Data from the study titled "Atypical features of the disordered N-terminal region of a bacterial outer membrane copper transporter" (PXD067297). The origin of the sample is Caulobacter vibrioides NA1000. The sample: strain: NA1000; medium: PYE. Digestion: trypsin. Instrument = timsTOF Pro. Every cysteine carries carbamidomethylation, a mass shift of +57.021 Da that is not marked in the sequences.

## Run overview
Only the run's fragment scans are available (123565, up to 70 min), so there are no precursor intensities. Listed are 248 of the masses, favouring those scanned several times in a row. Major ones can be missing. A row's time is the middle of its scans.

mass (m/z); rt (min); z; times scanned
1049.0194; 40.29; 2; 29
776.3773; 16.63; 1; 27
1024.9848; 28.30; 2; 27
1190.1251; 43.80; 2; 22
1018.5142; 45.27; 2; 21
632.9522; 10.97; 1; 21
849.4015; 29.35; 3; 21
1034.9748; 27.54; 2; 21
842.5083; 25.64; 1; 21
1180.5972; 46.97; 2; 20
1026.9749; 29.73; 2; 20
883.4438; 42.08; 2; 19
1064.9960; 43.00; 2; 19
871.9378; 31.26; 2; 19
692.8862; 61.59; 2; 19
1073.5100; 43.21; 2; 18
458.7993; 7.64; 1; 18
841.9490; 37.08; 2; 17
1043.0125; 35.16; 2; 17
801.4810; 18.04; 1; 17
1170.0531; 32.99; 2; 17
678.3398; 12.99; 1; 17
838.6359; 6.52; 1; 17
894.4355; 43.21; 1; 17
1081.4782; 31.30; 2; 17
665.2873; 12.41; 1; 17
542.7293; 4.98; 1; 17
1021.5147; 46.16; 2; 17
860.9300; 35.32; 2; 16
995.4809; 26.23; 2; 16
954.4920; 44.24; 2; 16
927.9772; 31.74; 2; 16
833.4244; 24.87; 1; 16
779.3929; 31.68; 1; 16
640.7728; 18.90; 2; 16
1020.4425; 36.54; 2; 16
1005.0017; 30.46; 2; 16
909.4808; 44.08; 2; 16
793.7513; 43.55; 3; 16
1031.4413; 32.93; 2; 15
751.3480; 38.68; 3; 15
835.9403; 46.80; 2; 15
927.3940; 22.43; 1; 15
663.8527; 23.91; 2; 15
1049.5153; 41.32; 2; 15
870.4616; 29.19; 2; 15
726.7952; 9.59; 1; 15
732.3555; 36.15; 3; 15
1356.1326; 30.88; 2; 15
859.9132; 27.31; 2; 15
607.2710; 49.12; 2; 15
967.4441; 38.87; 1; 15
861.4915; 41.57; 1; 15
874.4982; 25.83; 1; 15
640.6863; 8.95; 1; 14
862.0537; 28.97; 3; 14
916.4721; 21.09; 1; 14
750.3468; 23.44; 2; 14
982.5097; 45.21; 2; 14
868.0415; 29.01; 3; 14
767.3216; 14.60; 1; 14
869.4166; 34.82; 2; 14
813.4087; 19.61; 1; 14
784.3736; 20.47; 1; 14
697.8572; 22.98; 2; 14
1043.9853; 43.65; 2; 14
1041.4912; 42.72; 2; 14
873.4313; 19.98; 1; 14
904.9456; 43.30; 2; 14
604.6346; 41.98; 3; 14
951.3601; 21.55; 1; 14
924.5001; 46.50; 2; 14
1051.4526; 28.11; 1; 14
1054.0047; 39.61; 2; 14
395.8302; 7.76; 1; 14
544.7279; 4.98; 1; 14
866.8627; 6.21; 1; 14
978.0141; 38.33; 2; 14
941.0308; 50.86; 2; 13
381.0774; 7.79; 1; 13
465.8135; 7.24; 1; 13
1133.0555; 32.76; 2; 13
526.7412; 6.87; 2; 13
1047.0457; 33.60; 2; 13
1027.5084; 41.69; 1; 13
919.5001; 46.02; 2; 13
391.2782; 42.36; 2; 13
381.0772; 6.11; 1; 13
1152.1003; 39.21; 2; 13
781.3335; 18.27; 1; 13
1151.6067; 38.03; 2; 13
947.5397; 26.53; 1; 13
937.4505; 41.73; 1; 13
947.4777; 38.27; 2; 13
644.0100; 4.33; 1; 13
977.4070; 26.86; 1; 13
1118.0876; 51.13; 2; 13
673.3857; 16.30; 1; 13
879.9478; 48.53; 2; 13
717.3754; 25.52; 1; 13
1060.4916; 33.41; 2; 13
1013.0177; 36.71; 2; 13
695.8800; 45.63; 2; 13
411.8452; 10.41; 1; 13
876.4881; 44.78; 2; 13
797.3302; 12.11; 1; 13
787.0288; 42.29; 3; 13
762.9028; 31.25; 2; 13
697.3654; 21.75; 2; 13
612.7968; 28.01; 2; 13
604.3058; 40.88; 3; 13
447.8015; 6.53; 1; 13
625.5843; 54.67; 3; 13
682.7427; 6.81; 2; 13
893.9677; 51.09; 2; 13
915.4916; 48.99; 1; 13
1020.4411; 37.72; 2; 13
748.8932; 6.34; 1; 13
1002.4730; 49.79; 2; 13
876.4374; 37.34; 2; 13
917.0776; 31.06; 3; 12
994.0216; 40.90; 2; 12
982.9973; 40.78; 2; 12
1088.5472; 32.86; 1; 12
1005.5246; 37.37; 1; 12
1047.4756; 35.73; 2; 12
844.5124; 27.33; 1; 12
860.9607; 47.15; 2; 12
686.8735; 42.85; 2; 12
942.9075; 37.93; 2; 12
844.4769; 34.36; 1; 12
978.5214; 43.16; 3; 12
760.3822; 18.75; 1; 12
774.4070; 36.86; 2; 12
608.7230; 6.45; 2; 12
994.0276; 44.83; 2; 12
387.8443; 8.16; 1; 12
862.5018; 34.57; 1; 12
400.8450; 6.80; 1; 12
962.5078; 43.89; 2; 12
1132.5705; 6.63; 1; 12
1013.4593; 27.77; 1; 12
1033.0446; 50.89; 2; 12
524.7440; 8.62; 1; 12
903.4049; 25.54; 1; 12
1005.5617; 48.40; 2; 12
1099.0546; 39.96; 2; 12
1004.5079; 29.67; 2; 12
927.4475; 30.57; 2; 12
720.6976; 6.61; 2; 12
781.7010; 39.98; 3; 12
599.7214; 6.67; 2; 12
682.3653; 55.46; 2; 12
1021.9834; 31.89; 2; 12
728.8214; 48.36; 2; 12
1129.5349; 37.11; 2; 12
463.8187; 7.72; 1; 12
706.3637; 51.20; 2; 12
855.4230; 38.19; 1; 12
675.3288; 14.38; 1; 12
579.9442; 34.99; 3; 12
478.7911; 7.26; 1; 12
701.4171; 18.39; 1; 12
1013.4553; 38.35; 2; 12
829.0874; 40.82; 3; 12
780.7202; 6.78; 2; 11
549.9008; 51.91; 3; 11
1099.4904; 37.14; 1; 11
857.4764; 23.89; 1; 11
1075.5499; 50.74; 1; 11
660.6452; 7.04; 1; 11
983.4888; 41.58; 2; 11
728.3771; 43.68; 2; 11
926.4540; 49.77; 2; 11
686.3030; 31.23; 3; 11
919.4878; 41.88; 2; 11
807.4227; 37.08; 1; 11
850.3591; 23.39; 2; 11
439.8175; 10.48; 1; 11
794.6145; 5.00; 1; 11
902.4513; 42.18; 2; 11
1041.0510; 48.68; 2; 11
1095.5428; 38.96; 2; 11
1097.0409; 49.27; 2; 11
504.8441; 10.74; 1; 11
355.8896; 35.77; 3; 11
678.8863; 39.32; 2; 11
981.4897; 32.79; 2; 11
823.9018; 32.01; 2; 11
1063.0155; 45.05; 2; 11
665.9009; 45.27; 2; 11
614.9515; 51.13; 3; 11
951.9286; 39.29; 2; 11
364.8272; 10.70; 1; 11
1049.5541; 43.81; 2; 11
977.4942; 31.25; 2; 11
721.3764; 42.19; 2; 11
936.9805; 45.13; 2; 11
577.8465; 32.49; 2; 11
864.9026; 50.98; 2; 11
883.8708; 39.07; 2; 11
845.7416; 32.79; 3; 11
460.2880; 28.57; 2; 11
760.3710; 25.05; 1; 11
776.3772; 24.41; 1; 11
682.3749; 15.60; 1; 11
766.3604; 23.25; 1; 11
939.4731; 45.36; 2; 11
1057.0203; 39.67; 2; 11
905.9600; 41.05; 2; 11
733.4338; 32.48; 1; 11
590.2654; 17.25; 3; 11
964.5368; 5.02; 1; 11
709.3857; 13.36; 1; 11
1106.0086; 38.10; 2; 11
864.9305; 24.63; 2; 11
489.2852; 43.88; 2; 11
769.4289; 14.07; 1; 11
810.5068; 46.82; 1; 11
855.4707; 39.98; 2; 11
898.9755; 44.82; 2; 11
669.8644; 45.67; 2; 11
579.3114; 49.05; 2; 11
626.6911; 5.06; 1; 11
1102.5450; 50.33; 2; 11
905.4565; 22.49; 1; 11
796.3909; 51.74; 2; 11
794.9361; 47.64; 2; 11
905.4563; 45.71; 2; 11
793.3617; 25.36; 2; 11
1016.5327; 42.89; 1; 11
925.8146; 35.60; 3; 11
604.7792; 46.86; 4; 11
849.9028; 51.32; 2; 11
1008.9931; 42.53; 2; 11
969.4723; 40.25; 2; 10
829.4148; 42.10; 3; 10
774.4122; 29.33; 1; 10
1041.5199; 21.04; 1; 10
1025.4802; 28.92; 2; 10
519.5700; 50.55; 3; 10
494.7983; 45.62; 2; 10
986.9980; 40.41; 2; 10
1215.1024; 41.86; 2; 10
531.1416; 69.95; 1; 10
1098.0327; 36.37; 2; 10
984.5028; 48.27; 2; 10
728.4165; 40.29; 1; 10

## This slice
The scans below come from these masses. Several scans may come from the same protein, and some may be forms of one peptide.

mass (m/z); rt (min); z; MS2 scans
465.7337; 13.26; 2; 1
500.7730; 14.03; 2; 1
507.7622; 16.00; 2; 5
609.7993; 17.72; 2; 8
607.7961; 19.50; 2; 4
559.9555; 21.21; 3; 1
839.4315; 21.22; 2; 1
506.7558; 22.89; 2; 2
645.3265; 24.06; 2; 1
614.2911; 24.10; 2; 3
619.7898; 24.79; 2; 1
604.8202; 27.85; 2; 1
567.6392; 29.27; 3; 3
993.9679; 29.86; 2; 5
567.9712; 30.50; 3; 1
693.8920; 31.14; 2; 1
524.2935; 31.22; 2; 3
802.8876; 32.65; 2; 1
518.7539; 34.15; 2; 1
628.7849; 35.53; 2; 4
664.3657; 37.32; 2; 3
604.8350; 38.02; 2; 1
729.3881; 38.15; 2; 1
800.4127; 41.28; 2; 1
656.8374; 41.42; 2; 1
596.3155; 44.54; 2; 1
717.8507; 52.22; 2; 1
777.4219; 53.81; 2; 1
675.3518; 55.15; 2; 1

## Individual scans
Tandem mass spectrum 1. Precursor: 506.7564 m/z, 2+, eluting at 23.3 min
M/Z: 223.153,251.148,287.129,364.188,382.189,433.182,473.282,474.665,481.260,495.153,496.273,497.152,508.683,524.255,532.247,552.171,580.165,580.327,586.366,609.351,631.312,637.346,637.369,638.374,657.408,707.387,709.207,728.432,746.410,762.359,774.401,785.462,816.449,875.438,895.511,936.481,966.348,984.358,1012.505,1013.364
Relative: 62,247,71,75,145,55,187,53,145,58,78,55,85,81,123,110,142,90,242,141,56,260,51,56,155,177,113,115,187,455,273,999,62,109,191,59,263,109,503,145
Call: HIMVVGHYG - 99%
Peak labels: 223.15 is a2; 251.15 is b2; 382.19 is b3; 433.18 is y4; 481.26 is b4; 532.25 is y5; 580.33 is b5; 609.35 is a6; 631.31 is y6; 637.35 is b6; 746.41 is a7; 762.36 is y7; 774.40 is b7; 875.44 is y8

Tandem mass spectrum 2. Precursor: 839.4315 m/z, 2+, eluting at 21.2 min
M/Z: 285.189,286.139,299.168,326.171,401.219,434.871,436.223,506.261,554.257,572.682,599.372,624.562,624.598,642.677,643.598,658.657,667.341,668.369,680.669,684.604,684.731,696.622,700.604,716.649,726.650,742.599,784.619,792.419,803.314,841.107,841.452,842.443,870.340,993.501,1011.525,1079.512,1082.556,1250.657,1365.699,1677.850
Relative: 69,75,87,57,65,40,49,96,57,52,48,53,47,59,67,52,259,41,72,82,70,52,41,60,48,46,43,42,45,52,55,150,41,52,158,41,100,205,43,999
Call: AAGLDPAAPEDAAQKPR - 80%
Peak labels: 286.14 is int GLD; 326.17 is int LDP; 506.26 is y9++; 599.37 is y5; 667.34 is b8; 993.50 is y9-H2O; 1011.53 is y9; 1079.51 is b12; 1082.56 is y10; 1250.66 is y12; 1365.70 is y13

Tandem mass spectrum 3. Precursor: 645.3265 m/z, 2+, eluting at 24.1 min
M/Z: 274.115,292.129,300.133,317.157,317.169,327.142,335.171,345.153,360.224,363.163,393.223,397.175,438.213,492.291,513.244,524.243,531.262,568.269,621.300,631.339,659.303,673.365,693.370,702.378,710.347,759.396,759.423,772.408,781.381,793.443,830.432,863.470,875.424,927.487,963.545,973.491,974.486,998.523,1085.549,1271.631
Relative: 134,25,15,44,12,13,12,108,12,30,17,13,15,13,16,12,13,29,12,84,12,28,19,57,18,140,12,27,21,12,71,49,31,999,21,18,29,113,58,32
Call: GFSAPAGAGVDAAAK - 99%
Peak labels: 274.12 is b3-H2O; 292.13 is b3; 335.17 is a4; 345.15 is b4-H2O; 360.22 is y4; 363.16 is b4; 513.24 is b6-H2O; 531.26 is b6; 631.34 is y7; 659.30 is b8; 702.38 is y8; 759.40 is y9; 830.43 is y10; 927.49 is y11; 998.52 is y12; 1085.55 is y13

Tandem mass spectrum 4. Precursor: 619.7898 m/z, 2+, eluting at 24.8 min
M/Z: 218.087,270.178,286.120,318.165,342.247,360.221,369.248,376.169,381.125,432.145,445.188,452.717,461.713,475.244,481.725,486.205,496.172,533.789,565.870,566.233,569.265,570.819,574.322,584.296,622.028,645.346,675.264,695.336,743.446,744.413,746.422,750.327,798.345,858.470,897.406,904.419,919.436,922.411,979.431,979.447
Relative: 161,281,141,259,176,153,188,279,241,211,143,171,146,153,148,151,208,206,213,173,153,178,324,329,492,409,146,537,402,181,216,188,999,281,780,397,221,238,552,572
Call: YGCGGVAAAIDGK - 50%
Peak labels: 381.13 is b3; 574.32 is y6; 645.35 is y7; 744.41 is y8; 858.47 is y10

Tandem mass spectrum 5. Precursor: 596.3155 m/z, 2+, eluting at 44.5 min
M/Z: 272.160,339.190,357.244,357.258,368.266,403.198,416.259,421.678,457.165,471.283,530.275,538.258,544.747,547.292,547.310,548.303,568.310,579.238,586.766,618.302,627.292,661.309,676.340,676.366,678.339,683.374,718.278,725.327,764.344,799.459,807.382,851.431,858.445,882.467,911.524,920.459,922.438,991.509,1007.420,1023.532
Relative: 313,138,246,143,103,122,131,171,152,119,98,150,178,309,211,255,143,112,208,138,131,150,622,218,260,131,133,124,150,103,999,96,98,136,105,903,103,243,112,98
Call: none found

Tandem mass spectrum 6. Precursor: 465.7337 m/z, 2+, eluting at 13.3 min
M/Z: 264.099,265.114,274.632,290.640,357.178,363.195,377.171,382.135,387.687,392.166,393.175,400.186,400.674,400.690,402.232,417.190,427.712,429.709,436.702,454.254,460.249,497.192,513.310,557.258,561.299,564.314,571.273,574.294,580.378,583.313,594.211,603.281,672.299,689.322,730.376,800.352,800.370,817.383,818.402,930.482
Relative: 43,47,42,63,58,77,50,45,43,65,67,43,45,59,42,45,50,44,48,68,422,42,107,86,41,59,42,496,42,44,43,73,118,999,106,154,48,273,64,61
Call: LQDNPSTR - 99%
Peak labels: 357.18 is b3; 363.20 is y3; 400.19 is y7-H2O++; 400.67 is y7-NH3++; 460.25 is y4; 557.26 is y5-NH3; 574.29 is y5; 672.30 is y6-NH3; 689.32 is y6; 800.35 is y7-NH3; 817.38 is y7

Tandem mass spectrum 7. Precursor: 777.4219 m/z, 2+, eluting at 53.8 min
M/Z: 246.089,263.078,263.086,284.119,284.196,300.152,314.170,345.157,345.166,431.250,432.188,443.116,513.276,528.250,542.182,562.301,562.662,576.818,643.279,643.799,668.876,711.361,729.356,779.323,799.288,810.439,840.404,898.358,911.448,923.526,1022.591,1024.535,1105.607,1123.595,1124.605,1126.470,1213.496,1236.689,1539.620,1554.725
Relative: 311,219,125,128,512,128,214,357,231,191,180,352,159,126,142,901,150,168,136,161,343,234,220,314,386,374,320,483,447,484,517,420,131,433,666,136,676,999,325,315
Call: ALEPLDNSAIVLVAE - 90%
Peak labels: 284.20 is int AIV; 300.15 is y3-H2O; 314.17 is b3; 431.25 is y4; 840.40 is b8; 911.45 is b9; 1024.54 is b10; 1105.61 is b11-H2O; 1123.60 is b11; 1236.69 is b12

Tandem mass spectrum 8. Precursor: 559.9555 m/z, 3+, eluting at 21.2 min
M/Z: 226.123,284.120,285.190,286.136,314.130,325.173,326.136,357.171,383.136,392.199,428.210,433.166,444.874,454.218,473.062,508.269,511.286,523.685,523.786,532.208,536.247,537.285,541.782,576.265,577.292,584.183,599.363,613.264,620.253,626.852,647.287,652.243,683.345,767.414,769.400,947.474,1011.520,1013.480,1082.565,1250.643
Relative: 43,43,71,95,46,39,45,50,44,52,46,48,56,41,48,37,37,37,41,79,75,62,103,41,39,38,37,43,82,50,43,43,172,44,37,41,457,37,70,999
Call: AAGLDPAAPEDAAQKPR - 90%
Peak labels: 428.21 is b5; 541.78 is y10++; 577.29 is y11++; 599.36 is y5; 683.35 is y13++; 767.41 is y7-H2O; 1011.52 is y9; 1082.57 is y10; 1250.64 is y12

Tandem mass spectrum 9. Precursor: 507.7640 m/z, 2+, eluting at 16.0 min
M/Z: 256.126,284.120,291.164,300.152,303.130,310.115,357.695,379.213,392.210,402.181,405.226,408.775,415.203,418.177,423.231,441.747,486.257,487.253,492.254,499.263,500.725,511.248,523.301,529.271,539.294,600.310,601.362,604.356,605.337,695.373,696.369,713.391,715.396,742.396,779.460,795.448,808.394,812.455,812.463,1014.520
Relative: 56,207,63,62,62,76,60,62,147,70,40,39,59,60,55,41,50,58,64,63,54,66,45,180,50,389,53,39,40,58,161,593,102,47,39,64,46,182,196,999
Call: DSVLAHTSGK - 99%
Peak labels: 284.12 is b3-H2O; 291.16 is y3; 392.21 is y4; 423.23 is int LAHT; 486.26 is b5; 529.27 is y5; 600.31 is y6; 695.37 is y7-H2O; 696.37 is y7-NH3; 713.39 is y7; 795.45 is y8-NH3; 812.46 is y8; 1014.52 is prec

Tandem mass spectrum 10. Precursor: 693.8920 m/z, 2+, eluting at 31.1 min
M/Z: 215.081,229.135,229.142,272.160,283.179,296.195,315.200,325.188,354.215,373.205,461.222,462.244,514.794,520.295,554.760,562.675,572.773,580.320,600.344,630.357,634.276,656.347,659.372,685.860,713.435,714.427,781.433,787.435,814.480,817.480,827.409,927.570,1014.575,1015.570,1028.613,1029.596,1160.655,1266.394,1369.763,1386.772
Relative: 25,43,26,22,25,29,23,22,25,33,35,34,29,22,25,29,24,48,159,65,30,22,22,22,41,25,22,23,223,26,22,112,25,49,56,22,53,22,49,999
Call: AGVMTLTLARPEK - 90%; else AGVMTITLARPEK - 10%
Peak labels (best match): 373.21 is y3; 580.32 is y10++; 600.34 is y5; 656.35 is b7-H2O; 713.44 is y6; 787.44 is b8; 814.48 is y7; 927.57 is y8; 1014.58 is b10; 1028.61 is y9; 1386.77 is prec

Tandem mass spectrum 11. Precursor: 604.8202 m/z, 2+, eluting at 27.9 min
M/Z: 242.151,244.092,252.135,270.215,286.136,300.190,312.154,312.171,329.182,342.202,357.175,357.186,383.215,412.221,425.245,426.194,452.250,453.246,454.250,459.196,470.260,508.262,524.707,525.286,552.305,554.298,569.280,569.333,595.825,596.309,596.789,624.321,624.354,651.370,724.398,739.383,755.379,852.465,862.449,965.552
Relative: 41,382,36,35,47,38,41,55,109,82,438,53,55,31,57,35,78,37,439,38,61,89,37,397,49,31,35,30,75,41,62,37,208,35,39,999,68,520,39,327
Call: DGALLDVAAAHR - 99%
Peak labels: 242.15 is int GAL; 244.09 is b3; 286.14 is int DVA; 329.18 is a4; 342.20 is int LLD; 357.18 is b4; 383.22 is y3; 452.25 is b5-H2O; 454.25 is y4; 470.26 is b5; 508.26 is y5-NH3; 525.29 is y5; 596.31 is prec-NH3++; 624.35 is y6; 739.38 is y7; 755.38 is b8; 852.47 is y8; 965.55 is y9

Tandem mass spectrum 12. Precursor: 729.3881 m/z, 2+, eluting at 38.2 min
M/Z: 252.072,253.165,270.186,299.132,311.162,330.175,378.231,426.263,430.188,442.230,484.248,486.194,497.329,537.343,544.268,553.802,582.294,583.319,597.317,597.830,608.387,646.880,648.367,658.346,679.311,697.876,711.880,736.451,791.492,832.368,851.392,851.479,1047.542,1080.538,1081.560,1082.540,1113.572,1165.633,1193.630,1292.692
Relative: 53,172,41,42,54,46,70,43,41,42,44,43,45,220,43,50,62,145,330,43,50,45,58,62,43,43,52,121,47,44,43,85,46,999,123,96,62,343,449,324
Call: IRPAVAQDGGDIVF - 99%
Peak labels: 253.17 is b2-NH3; 378.23 is y3; 537.34 is b5; 597.32 is b12++; 608.39 is b6; 736.45 is b7; 832.37 is y8-H2O; 851.48 is b8; 1080.54 is b11; 1165.63 is a12; 1193.63 is b12; 1292.69 is b13

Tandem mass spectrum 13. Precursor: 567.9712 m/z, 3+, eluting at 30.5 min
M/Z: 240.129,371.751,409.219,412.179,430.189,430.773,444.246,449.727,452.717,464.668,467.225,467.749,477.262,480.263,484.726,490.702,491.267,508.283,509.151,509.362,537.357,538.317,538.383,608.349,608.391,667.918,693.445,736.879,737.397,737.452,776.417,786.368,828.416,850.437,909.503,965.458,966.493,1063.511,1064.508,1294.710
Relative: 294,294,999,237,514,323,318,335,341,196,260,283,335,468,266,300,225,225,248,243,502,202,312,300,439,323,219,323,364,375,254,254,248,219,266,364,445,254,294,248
Call: IRPAVAQDGGDIVFSR at M+1 - 80%; else IRPAVAQ(+0.98)DGGDIVFSR - 5%
Peak labels (best match): 409.22 is y3; 491.27 is y4-NH3; 508.28 is y4; 537.36 is b5; 608.39 is b6; 850.44 is y8; 965.46 is y9; 1063.51 is b11-NH3; 1064.51 is b11-NH3 M+1

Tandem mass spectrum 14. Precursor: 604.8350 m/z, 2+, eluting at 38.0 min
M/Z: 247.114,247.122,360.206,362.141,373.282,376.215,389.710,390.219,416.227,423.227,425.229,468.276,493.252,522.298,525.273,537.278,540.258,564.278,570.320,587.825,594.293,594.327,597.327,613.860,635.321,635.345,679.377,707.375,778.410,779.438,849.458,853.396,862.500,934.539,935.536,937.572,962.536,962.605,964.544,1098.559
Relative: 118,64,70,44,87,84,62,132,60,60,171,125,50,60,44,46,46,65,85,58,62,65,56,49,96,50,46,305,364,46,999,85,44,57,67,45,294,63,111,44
Call: TLAHNGLAALVE - 99%
Peak labels: 247.12 is y2; 360.21 is y3; 389.71 is b8++; 416.23 is b9-H2O++; 423.23 is b4; 425.23 is b9++; 522.30 is b11-H2O++; 537.28 is b5; 594.29 is b6; 679.38 is a7; 707.38 is b7; 778.41 is b8; 849.46 is b9; 934.54 is a10; 935.54 is a10 M+1; 962.54 is b10

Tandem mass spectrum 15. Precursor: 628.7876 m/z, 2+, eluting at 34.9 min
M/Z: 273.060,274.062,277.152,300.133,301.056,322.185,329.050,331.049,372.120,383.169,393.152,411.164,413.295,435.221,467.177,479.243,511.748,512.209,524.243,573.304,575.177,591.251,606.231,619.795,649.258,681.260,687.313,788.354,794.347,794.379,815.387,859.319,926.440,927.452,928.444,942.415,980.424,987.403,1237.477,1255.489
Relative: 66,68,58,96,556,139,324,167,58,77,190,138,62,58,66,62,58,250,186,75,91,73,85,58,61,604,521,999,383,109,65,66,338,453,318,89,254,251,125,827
Call: YLWIGCSDSR - 75%
Peak labels: 277.15 is b2; 606.23 is y5-H2O; 619.80 is prec-H2O++; 681.26 is y6; 794.35 is y7; 980.42 is y8

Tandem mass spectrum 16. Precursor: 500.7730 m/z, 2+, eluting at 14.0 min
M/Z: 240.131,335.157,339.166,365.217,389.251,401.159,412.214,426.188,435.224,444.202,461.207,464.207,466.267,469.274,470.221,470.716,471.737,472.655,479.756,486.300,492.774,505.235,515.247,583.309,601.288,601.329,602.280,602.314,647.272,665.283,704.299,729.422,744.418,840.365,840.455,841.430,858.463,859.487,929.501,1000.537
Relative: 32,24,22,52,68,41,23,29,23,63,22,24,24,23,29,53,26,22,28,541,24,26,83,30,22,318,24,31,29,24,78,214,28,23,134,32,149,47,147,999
Call: AAEKDPTIR - 99%
Peak labels: 365.22 is y6++; 389.25 is y3; 469.27 is y4-NH3; 470.22 is int EKDP; 486.30 is y4; 515.25 is b5; 583.31 is y5-H2O; 601.33 is y5; 729.42 is y6; 840.46 is y7-H2O; 841.43 is y7-NH3; 858.46 is y7; 929.50 is y8; 1000.54 is prec

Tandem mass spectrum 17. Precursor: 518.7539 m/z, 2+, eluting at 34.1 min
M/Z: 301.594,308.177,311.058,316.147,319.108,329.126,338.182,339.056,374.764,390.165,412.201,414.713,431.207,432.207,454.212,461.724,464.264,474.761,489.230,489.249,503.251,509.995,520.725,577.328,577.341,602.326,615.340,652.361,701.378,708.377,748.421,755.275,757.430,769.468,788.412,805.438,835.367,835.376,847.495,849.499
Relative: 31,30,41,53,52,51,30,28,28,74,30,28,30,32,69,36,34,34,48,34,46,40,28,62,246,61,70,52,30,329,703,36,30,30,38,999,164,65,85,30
Call: CAPMLFAAR - 95%
Peak labels: 329.13 is b3; 464.26 is y4; 489.25 is int PMLF; 577.34 is y5; 708.38 is y6; 788.41 is y7-NH3; 805.44 is y7

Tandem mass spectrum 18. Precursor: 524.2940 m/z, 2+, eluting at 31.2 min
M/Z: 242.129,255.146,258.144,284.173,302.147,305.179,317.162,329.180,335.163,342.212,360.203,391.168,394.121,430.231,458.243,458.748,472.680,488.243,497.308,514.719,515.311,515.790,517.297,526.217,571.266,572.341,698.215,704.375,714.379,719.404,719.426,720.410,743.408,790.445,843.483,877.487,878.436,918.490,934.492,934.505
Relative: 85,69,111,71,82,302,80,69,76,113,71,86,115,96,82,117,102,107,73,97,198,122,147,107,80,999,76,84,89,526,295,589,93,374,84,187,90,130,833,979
Call: IGSAFGPLTGK - 99%
Peak labels: 258.14 is b3; 302.15 is int FGP; 305.18 is y3; 329.18 is b4; 360.20 is y7++; 430.23 is y9-H2O++; 458.24 is b5-H2O; 458.75 is y10-H2O++; 497.31 is y5-H2O; 515.31 is y5; 515.79 is prec-NH3++; 572.34 is y6; 719.40 is y7; 743.41 is b8; 790.45 is y8; 877.49 is y9; 934.51 is y10

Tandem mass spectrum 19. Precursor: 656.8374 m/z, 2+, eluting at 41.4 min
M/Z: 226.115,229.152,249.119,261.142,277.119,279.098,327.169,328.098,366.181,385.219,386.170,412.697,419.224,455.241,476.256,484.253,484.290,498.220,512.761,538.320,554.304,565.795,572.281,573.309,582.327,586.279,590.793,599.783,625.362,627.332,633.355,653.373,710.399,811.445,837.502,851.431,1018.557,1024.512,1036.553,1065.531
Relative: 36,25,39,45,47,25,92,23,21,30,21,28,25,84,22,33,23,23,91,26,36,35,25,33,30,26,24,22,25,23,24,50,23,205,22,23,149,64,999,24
Call: FEPQTGVVWLH - 99%
Peak labels: 249.12 is a2; 277.12 is b2; 455.24 is y3; 554.30 is y4; 582.33 is int PQTGVV; 653.37 is y5; 710.40 is y6; 811.45 is y7; 1018.56 is y9-H2O; 1036.55 is y9

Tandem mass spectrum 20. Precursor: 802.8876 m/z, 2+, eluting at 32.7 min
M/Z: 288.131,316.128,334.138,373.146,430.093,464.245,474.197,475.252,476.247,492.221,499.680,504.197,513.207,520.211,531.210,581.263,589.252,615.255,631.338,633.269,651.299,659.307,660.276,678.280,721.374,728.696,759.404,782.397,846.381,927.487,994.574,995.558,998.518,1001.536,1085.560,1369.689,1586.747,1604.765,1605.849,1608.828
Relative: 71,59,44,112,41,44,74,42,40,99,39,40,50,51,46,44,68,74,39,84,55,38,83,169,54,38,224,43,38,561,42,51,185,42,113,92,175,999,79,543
Against scan 3, the neutral mass is about 315.12 Da heavier. The peaks in common include that scan's y7, y9, y11, y12 and y13. Moved by the same mass: scan 3's b4 to 678.28 (b6 here), b6 to 846.38 (b8 here).
Call: WEGFSAPAGAGVDAAAK - 99%
Peak labels: 288.13 is a2; 316.13 is b2; 334.14 is int EGF; 373.15 is b3; 464.25 is y11++; 475.25 is y5; 492.22 is a4; 520.21 is b4; 589.25 is b5-H2O; 631.34 is y7; 660.28 is b6-H2O; 678.28 is b6; 759.40 is y9; 846.38 is b8; 927.49 is y11; 998.52 is y12; 1085.56 is y13; 1604.77 is prec

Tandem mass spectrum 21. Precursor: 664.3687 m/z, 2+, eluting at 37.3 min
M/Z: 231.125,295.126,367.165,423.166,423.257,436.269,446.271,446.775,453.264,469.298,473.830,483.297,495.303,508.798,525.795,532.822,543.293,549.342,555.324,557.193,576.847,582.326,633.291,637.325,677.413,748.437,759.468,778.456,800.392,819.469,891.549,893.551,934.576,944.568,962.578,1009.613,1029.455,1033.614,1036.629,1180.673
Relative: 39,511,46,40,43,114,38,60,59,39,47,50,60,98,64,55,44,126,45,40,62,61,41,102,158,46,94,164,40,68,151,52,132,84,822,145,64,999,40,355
Call: KHAVLQTLAAFE - 99%
Peak labels: 295.13 is y2; 436.27 is b4; 446.27 is b8++; 508.80 is b10-NH3++; 549.34 is b5; 582.33 is b11-NH3++; 677.41 is b6; 778.46 is b7; 891.55 is b8; 934.58 is a9; 944.57 is b9-H2O; 962.58 is b9; 1033.61 is b10; 1180.67 is b11

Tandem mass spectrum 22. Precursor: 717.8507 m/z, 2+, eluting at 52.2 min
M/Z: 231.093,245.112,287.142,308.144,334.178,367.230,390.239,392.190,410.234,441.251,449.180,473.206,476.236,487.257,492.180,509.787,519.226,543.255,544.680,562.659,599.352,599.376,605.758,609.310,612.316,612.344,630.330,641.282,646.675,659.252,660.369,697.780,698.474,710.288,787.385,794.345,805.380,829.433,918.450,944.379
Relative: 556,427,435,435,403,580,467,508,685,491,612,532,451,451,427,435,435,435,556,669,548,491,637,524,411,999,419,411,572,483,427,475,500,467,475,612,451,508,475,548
Call: AMSVQLLGQFDPE - 65%
Peak labels: 245.11 is y2; 612.32 is b6-H2O; 630.33 is b6; 805.38 is y7; 918.45 is y8

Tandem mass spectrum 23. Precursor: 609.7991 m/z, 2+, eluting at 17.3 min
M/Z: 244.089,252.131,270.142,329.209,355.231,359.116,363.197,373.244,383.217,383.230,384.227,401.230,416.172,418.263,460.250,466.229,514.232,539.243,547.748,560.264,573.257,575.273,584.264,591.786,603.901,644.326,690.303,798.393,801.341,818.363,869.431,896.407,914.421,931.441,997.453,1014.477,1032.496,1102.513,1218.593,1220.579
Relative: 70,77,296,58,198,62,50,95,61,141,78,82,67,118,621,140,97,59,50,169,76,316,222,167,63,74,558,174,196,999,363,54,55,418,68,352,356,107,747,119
Call: VSTLQDN(+0.98)PSTR - 99%
Peak labels: 270.14 is b3-H2O; 359.12 is int QDN(+0.98); 363.20 is y3; 383.23 is b4-H2O; 460.25 is y4; 466.23 is y8++; 560.26 is y10++; 575.27 is y5; 644.33 is b6; 690.30 is y6; 801.34 is y7-NH3; 818.36 is y7; 914.42 is y8-NH3; 931.44 is y8; 1014.48 is y9-H2O; 1032.50 is y9; 1102.51 is y10-NH3; 1218.59 is prec

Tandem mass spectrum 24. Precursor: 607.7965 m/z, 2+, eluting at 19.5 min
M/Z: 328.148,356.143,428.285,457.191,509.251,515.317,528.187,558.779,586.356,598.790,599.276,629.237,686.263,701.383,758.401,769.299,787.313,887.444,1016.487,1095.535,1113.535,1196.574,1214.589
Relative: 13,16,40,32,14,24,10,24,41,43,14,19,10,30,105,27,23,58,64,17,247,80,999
Call: TPEEGDASPLAK - 99%
Peak labels: 328.15 is b3; 356.14 is int PEE; 428.29 is y4; 457.19 is b4; 515.32 is y5; 586.36 is y6; 598.79 is prec-H2O++; 629.24 is b6; 701.38 is y7; 758.40 is y8; 769.30 is b8-H2O; 787.31 is b8; 887.44 is y9; 1016.49 is y10; 1095.54 is y11-H2O; 1113.54 is y11; 1214.59 is prec

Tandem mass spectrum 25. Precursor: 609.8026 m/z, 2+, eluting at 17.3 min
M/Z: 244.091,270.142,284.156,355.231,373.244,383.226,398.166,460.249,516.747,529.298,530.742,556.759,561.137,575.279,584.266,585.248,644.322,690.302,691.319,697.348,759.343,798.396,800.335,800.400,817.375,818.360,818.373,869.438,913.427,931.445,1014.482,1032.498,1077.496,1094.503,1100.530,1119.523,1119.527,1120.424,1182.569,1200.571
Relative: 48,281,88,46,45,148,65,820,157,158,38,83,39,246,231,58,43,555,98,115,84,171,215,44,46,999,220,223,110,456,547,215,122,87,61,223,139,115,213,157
Same precursor as scan 23 and at about the same time. Recurring here: scan 23's b6, y4, y5, y6, y7, y8 and y9.
Call: VSTLQDN(+0.98)PSTR - 99%
Peak labels: 244.09 is int QD; 270.14 is b3-H2O; 383.23 is b4-H2O; 460.25 is y4; 516.75 is y9++; 529.30 is b5; 575.28 is y5; 644.32 is b6; 690.30 is y6; 759.34 is b7; 818.36 is y7; 913.43 is y8-H2O; 931.45 is y8; 1014.48 is y9-H2O; 1032.50 is y9; 1119.53 is y10

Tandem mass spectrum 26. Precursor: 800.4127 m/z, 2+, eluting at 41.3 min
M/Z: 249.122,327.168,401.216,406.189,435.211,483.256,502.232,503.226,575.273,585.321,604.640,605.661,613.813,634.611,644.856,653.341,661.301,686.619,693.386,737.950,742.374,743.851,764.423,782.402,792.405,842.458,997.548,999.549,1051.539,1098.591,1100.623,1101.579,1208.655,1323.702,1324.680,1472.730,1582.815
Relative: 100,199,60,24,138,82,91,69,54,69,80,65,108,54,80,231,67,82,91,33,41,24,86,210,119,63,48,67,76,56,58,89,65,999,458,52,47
Against scan 19, this peptide measures about 287.15 Da heavier. Moved by the same mass: scan 19's y3 to 742.37 (y5 here), y6 to 997.55 (y8 here), y7 to 1098.59 (y9 here), y9 to 1323.70 (y11 here).
Call: FEPQTGVVWLHMR - 90%
Peak labels: 249.12 is a2; 327.17 is int PQT; 483.26 is int PQTGV; 502.23 is b4; 653.34 is y11-H2O++; 742.37 is y5; 997.55 is y8; 1098.59 is y9; 1208.66 is y10-H2O; 1323.70 is y11

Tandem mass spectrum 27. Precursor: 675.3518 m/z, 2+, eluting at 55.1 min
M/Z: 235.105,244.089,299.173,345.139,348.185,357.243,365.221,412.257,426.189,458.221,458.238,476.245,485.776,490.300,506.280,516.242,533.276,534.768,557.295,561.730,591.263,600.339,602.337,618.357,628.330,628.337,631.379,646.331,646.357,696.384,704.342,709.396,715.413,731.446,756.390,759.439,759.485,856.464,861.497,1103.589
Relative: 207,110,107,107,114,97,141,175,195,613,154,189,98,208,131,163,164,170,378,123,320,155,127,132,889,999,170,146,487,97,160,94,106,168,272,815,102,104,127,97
Call: SFLQGLLTQDVE - 99%
Peak labels: 235.11 is b2; 299.17 is int LQG; 345.14 is int TQD; 412.26 is int LQGL; 458.22 is int LTQD; 458.24 is b4-H2O; 476.25 is b4; 516.24 is b5-NH3; 533.28 is b5; 591.26 is y5; 618.36 is a6; 628.34 is b6-H2O; 646.36 is b6; 704.34 is y6; 731.45 is a7; 759.44 is b7; 1103.59 is b10

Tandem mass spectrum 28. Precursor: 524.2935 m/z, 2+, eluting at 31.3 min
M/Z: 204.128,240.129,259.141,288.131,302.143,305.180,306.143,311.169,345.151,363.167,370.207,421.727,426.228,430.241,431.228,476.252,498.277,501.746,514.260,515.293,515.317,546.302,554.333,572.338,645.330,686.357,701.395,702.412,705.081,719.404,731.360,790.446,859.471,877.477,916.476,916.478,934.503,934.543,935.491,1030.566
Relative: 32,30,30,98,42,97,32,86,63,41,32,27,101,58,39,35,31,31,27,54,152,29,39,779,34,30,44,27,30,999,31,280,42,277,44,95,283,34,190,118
Same precursor as scan 18 and at about the same time. Shared peaks include scan 18's y3, y5, y6, y7, y8, y9 and y10.
Call: IGSAFGPLTGK - 99%
Peak labels: 240.13 is b3-H2O; 288.13 is int SAF-H2O; 305.18 is y3; 306.14 is int SAF; 311.17 is b4-H2O; 363.17 is int GSAF; 430.24 is y9-H2O++; 476.25 is b5; 515.29 is prec-H2O++; 515.32 is y5; 554.33 is y6-H2O; 572.34 is y6; 701.40 is y7-H2O; 719.40 is y7; 790.45 is y8; 859.47 is y9-H2O; 877.48 is y9; 916.48 is y10-H2O; 934.50 is y10

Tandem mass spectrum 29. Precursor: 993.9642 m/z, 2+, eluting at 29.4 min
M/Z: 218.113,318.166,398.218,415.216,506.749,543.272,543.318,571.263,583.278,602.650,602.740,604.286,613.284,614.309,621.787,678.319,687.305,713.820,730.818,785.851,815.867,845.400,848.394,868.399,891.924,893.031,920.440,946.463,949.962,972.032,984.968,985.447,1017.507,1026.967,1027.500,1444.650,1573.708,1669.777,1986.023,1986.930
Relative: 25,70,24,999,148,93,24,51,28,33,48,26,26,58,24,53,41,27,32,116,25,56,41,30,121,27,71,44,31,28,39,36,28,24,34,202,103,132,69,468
Call: LVACVHGDTSTTMAQPLGE - 90%
Peak labels: 318.17 is y3; 415.22 is y4; 543.27 is y5; 571.26 is b11++; 614.31 is y6; 621.79 is b12++; 687.31 is b13++; 713.82 is b14-H2O++; 891.92 is b17++; 920.44 is b18++; 984.97 is prec-H2O++; 985.45 is prec-NH3++; 1444.65 is b14; 1669.78 is b16

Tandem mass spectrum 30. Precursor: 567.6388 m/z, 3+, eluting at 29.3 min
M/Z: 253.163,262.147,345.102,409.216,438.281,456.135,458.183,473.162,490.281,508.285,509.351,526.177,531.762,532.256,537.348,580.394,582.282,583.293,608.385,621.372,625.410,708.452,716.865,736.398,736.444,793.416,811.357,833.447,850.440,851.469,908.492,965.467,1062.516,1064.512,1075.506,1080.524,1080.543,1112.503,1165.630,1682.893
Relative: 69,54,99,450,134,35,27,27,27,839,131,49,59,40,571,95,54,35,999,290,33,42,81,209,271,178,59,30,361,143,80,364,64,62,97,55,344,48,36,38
Against scan 12, the neutral mass is about 243.13 Da heavier. The peaks in common include that scan's b5, b6, b7, b8 and b11. Shifted by that mass: that scan's y3 to 621.37 (y5 here).
Call: IRPAVAQDGGDIVFSR - 99%
Peak labels: 253.16 is b2-NH3; 262.15 is y2; 345.10 is int DGGD; 409.22 is y3; 438.28 is b4; 490.28 is y4-H2O; 508.29 is y4; 509.35 is a5; 531.76 is b11-H2O++; 532.26 is b11-NH3++; 537.35 is b5; 580.39 is a6; 582.28 is int PAVAQD; 608.39 is b6; 621.37 is y5; 708.45 is a7; 736.40 is y6; 736.44 is b7; 793.42 is y7; 850.44 is y8; 851.47 is b8; 908.49 is b9; 965.47 is y9; 1075.51 is y10-H2O; 1080.54 is b11

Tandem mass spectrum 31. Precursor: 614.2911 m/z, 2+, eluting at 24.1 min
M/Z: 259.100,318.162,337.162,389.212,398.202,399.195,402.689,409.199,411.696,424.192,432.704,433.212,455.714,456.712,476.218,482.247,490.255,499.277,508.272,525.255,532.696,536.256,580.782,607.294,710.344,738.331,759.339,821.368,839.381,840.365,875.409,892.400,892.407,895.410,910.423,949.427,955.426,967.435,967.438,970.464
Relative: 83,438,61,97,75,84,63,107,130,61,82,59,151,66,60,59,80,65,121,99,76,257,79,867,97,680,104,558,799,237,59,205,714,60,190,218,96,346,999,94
Call: HAQAGAAMTAGLE - 99%
Peak labels: 318.16 is y3; 337.16 is b3; 455.71 is b10++; 490.26 is y5; 536.26 is b6; 607.29 is b7; 710.34 is a8; 738.33 is b8; 821.37 is b9-H2O; 839.38 is b9; 892.41 is b10-H2O; 910.42 is b10; 949.43 is b11-H2O; 967.44 is b11

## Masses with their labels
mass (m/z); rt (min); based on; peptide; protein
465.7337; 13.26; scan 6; LQDNPSTR; rpmD
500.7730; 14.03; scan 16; AAEKDPTIR; Enoyl-CoA hydratase (A0A0H3C585)
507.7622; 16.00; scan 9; DSVLAHTSGK; Aerobic-type carbon monoxide dehydrogenase, large subunit CoxL (A0A0H3C4A2)
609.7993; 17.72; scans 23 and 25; VSTLQDN(+0.98)PSTR; rpmD
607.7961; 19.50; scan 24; TPEEGDASPLAK; Mitochondrial-type Fe-S cluster assembly protein NFU (A0A0H3C5V1)
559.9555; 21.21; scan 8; AAGLDPAAPEDAAQKPR; pbp1A
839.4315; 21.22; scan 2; AAGLDPAAPEDAAQKPR (uncertain); pbp1A, if the peptide is right
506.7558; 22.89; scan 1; HIMVVGHYG; Carbonic anhydrase (A0A0H3CC78)
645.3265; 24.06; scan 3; GFSAPAGAGVDAAAK; Serine-pyruvate aminotransferase (A0A0H3CB84)
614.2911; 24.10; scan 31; HAQAGAAMTAGLE; Serine-pyruvate aminotransferase (A0A0H3CB84)
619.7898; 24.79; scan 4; YGCGGVAAAIDGK (uncertain); Carbonic anhydrase (A0A0H3CC78), if the peptide is right
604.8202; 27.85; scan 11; DGALLDVAAAHR; Aminomethyltransferase family protein (A0A0H3C3H4)
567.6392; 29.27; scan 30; IRPAVAQDGGDIVFSR; Mitochondrial-type Fe-S cluster assembly protein NFU (A0A0H3C5V1)
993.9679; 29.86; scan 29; LVACVHGDTSTTMAQPLGE; Serine-pyruvate aminotransferase (A0A0H3CB84)
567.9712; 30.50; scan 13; IRPAVAQDGGDIVFSR at M+1 (uncertain); Mitochondrial-type Fe-S cluster assembly protein NFU (A0A0H3C5V1)
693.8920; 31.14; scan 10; AGVMTLTLARPEK; Enoyl-CoA hydratase (A0A0H3C585)
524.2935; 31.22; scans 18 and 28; IGSAFGPLTGK; Serine-pyruvate aminotransferase (A0A0H3CB84)
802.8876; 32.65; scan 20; WEGFSAPAGAGVDAAAK; Serine-pyruvate aminotransferase (A0A0H3CB84)
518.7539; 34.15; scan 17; CAPMLFAAR; Serine-pyruvate aminotransferase (A0A0H3CB84)
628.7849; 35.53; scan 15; YLWIGCSDSR (uncertain); Carbonic anhydrase (A0A0H3CC78), if the peptide is right
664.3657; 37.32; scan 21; KHAVLQTLAAFE; Serine-pyruvate aminotransferase (A0A0H3CB84)
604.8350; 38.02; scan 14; TLAHNGLAALVE; Ribosomal large subunit pseudouridine synthase C (A0A0H3C7P0)
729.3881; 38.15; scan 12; IRPAVAQDGGDIVF; Mitochondrial-type Fe-S cluster assembly protein NFU (A0A0H3C5V1)
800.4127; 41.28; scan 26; FEPQTGVVWLHMR; Mitochondrial-type Fe-S cluster assembly protein NFU (A0A0H3C5V1)
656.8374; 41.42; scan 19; FEPQTGVVWLH; Mitochondrial-type Fe-S cluster assembly protein NFU (A0A0H3C5V1)
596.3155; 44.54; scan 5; unlabelled; -
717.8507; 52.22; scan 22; AMSVQLLGQFDPE (uncertain); Serine-pyruvate aminotransferase (A0A0H3CB84), if the peptide is right
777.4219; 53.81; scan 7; ALEPLDNSAIVLVAE; pbp1A
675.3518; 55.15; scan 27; SFLQGLLTQDVE; Aminomethyltransferase family protein (A0A0H3C3H4)

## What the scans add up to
- Scans 3, 17, 18, 20, 21, 28, 29 and 31: 7 peptides of Serine-pyruvate aminotransferase (CCNA_02687, A0A0H3CB84). These scans cover residues 159-177, 287-295, 313-325, 368-378, 391-402 and 407-423 of its 426 residues. Scan 22 may belong here too.
- Scans 6, 23 and 25: 2 peptides of Large ribosomal subunit protein uL30 (rpmD, B8H4F2). These scans cover residues 37-47 of its 61 residues.
- Scans 7 and 8: 2 peptides of Multimodular transpeptidase-transglycosylase PBP 1A (pbp1A, A0A0H3C701). These scans cover residues 34-50 and 205-219 of its 794 residues. Scan 2 may belong here too.
- Scans 10 and 16: 2 peptides of Enoyl-CoA hydratase (CCNA_00401, A0A0H3C585). These scans cover residues 11-23 and 41-49 of its 256 residues.
- Scans 11 and 27: 2 peptides of Aminomethyltransferase family protein (CCNA_00389, A0A0H3C3H4). These scans cover residues 24-35 and 65-76 of its 263 residues.
- Scans 12, 13, 19, 24, 26 and 30: 5 peptides of Mitochondrial-type Fe-S cluster assembly protein NFU (CCNA_00060, A0A0H3C5V1). These scans cover residues 32-43 and 127-155 of its 190 residues.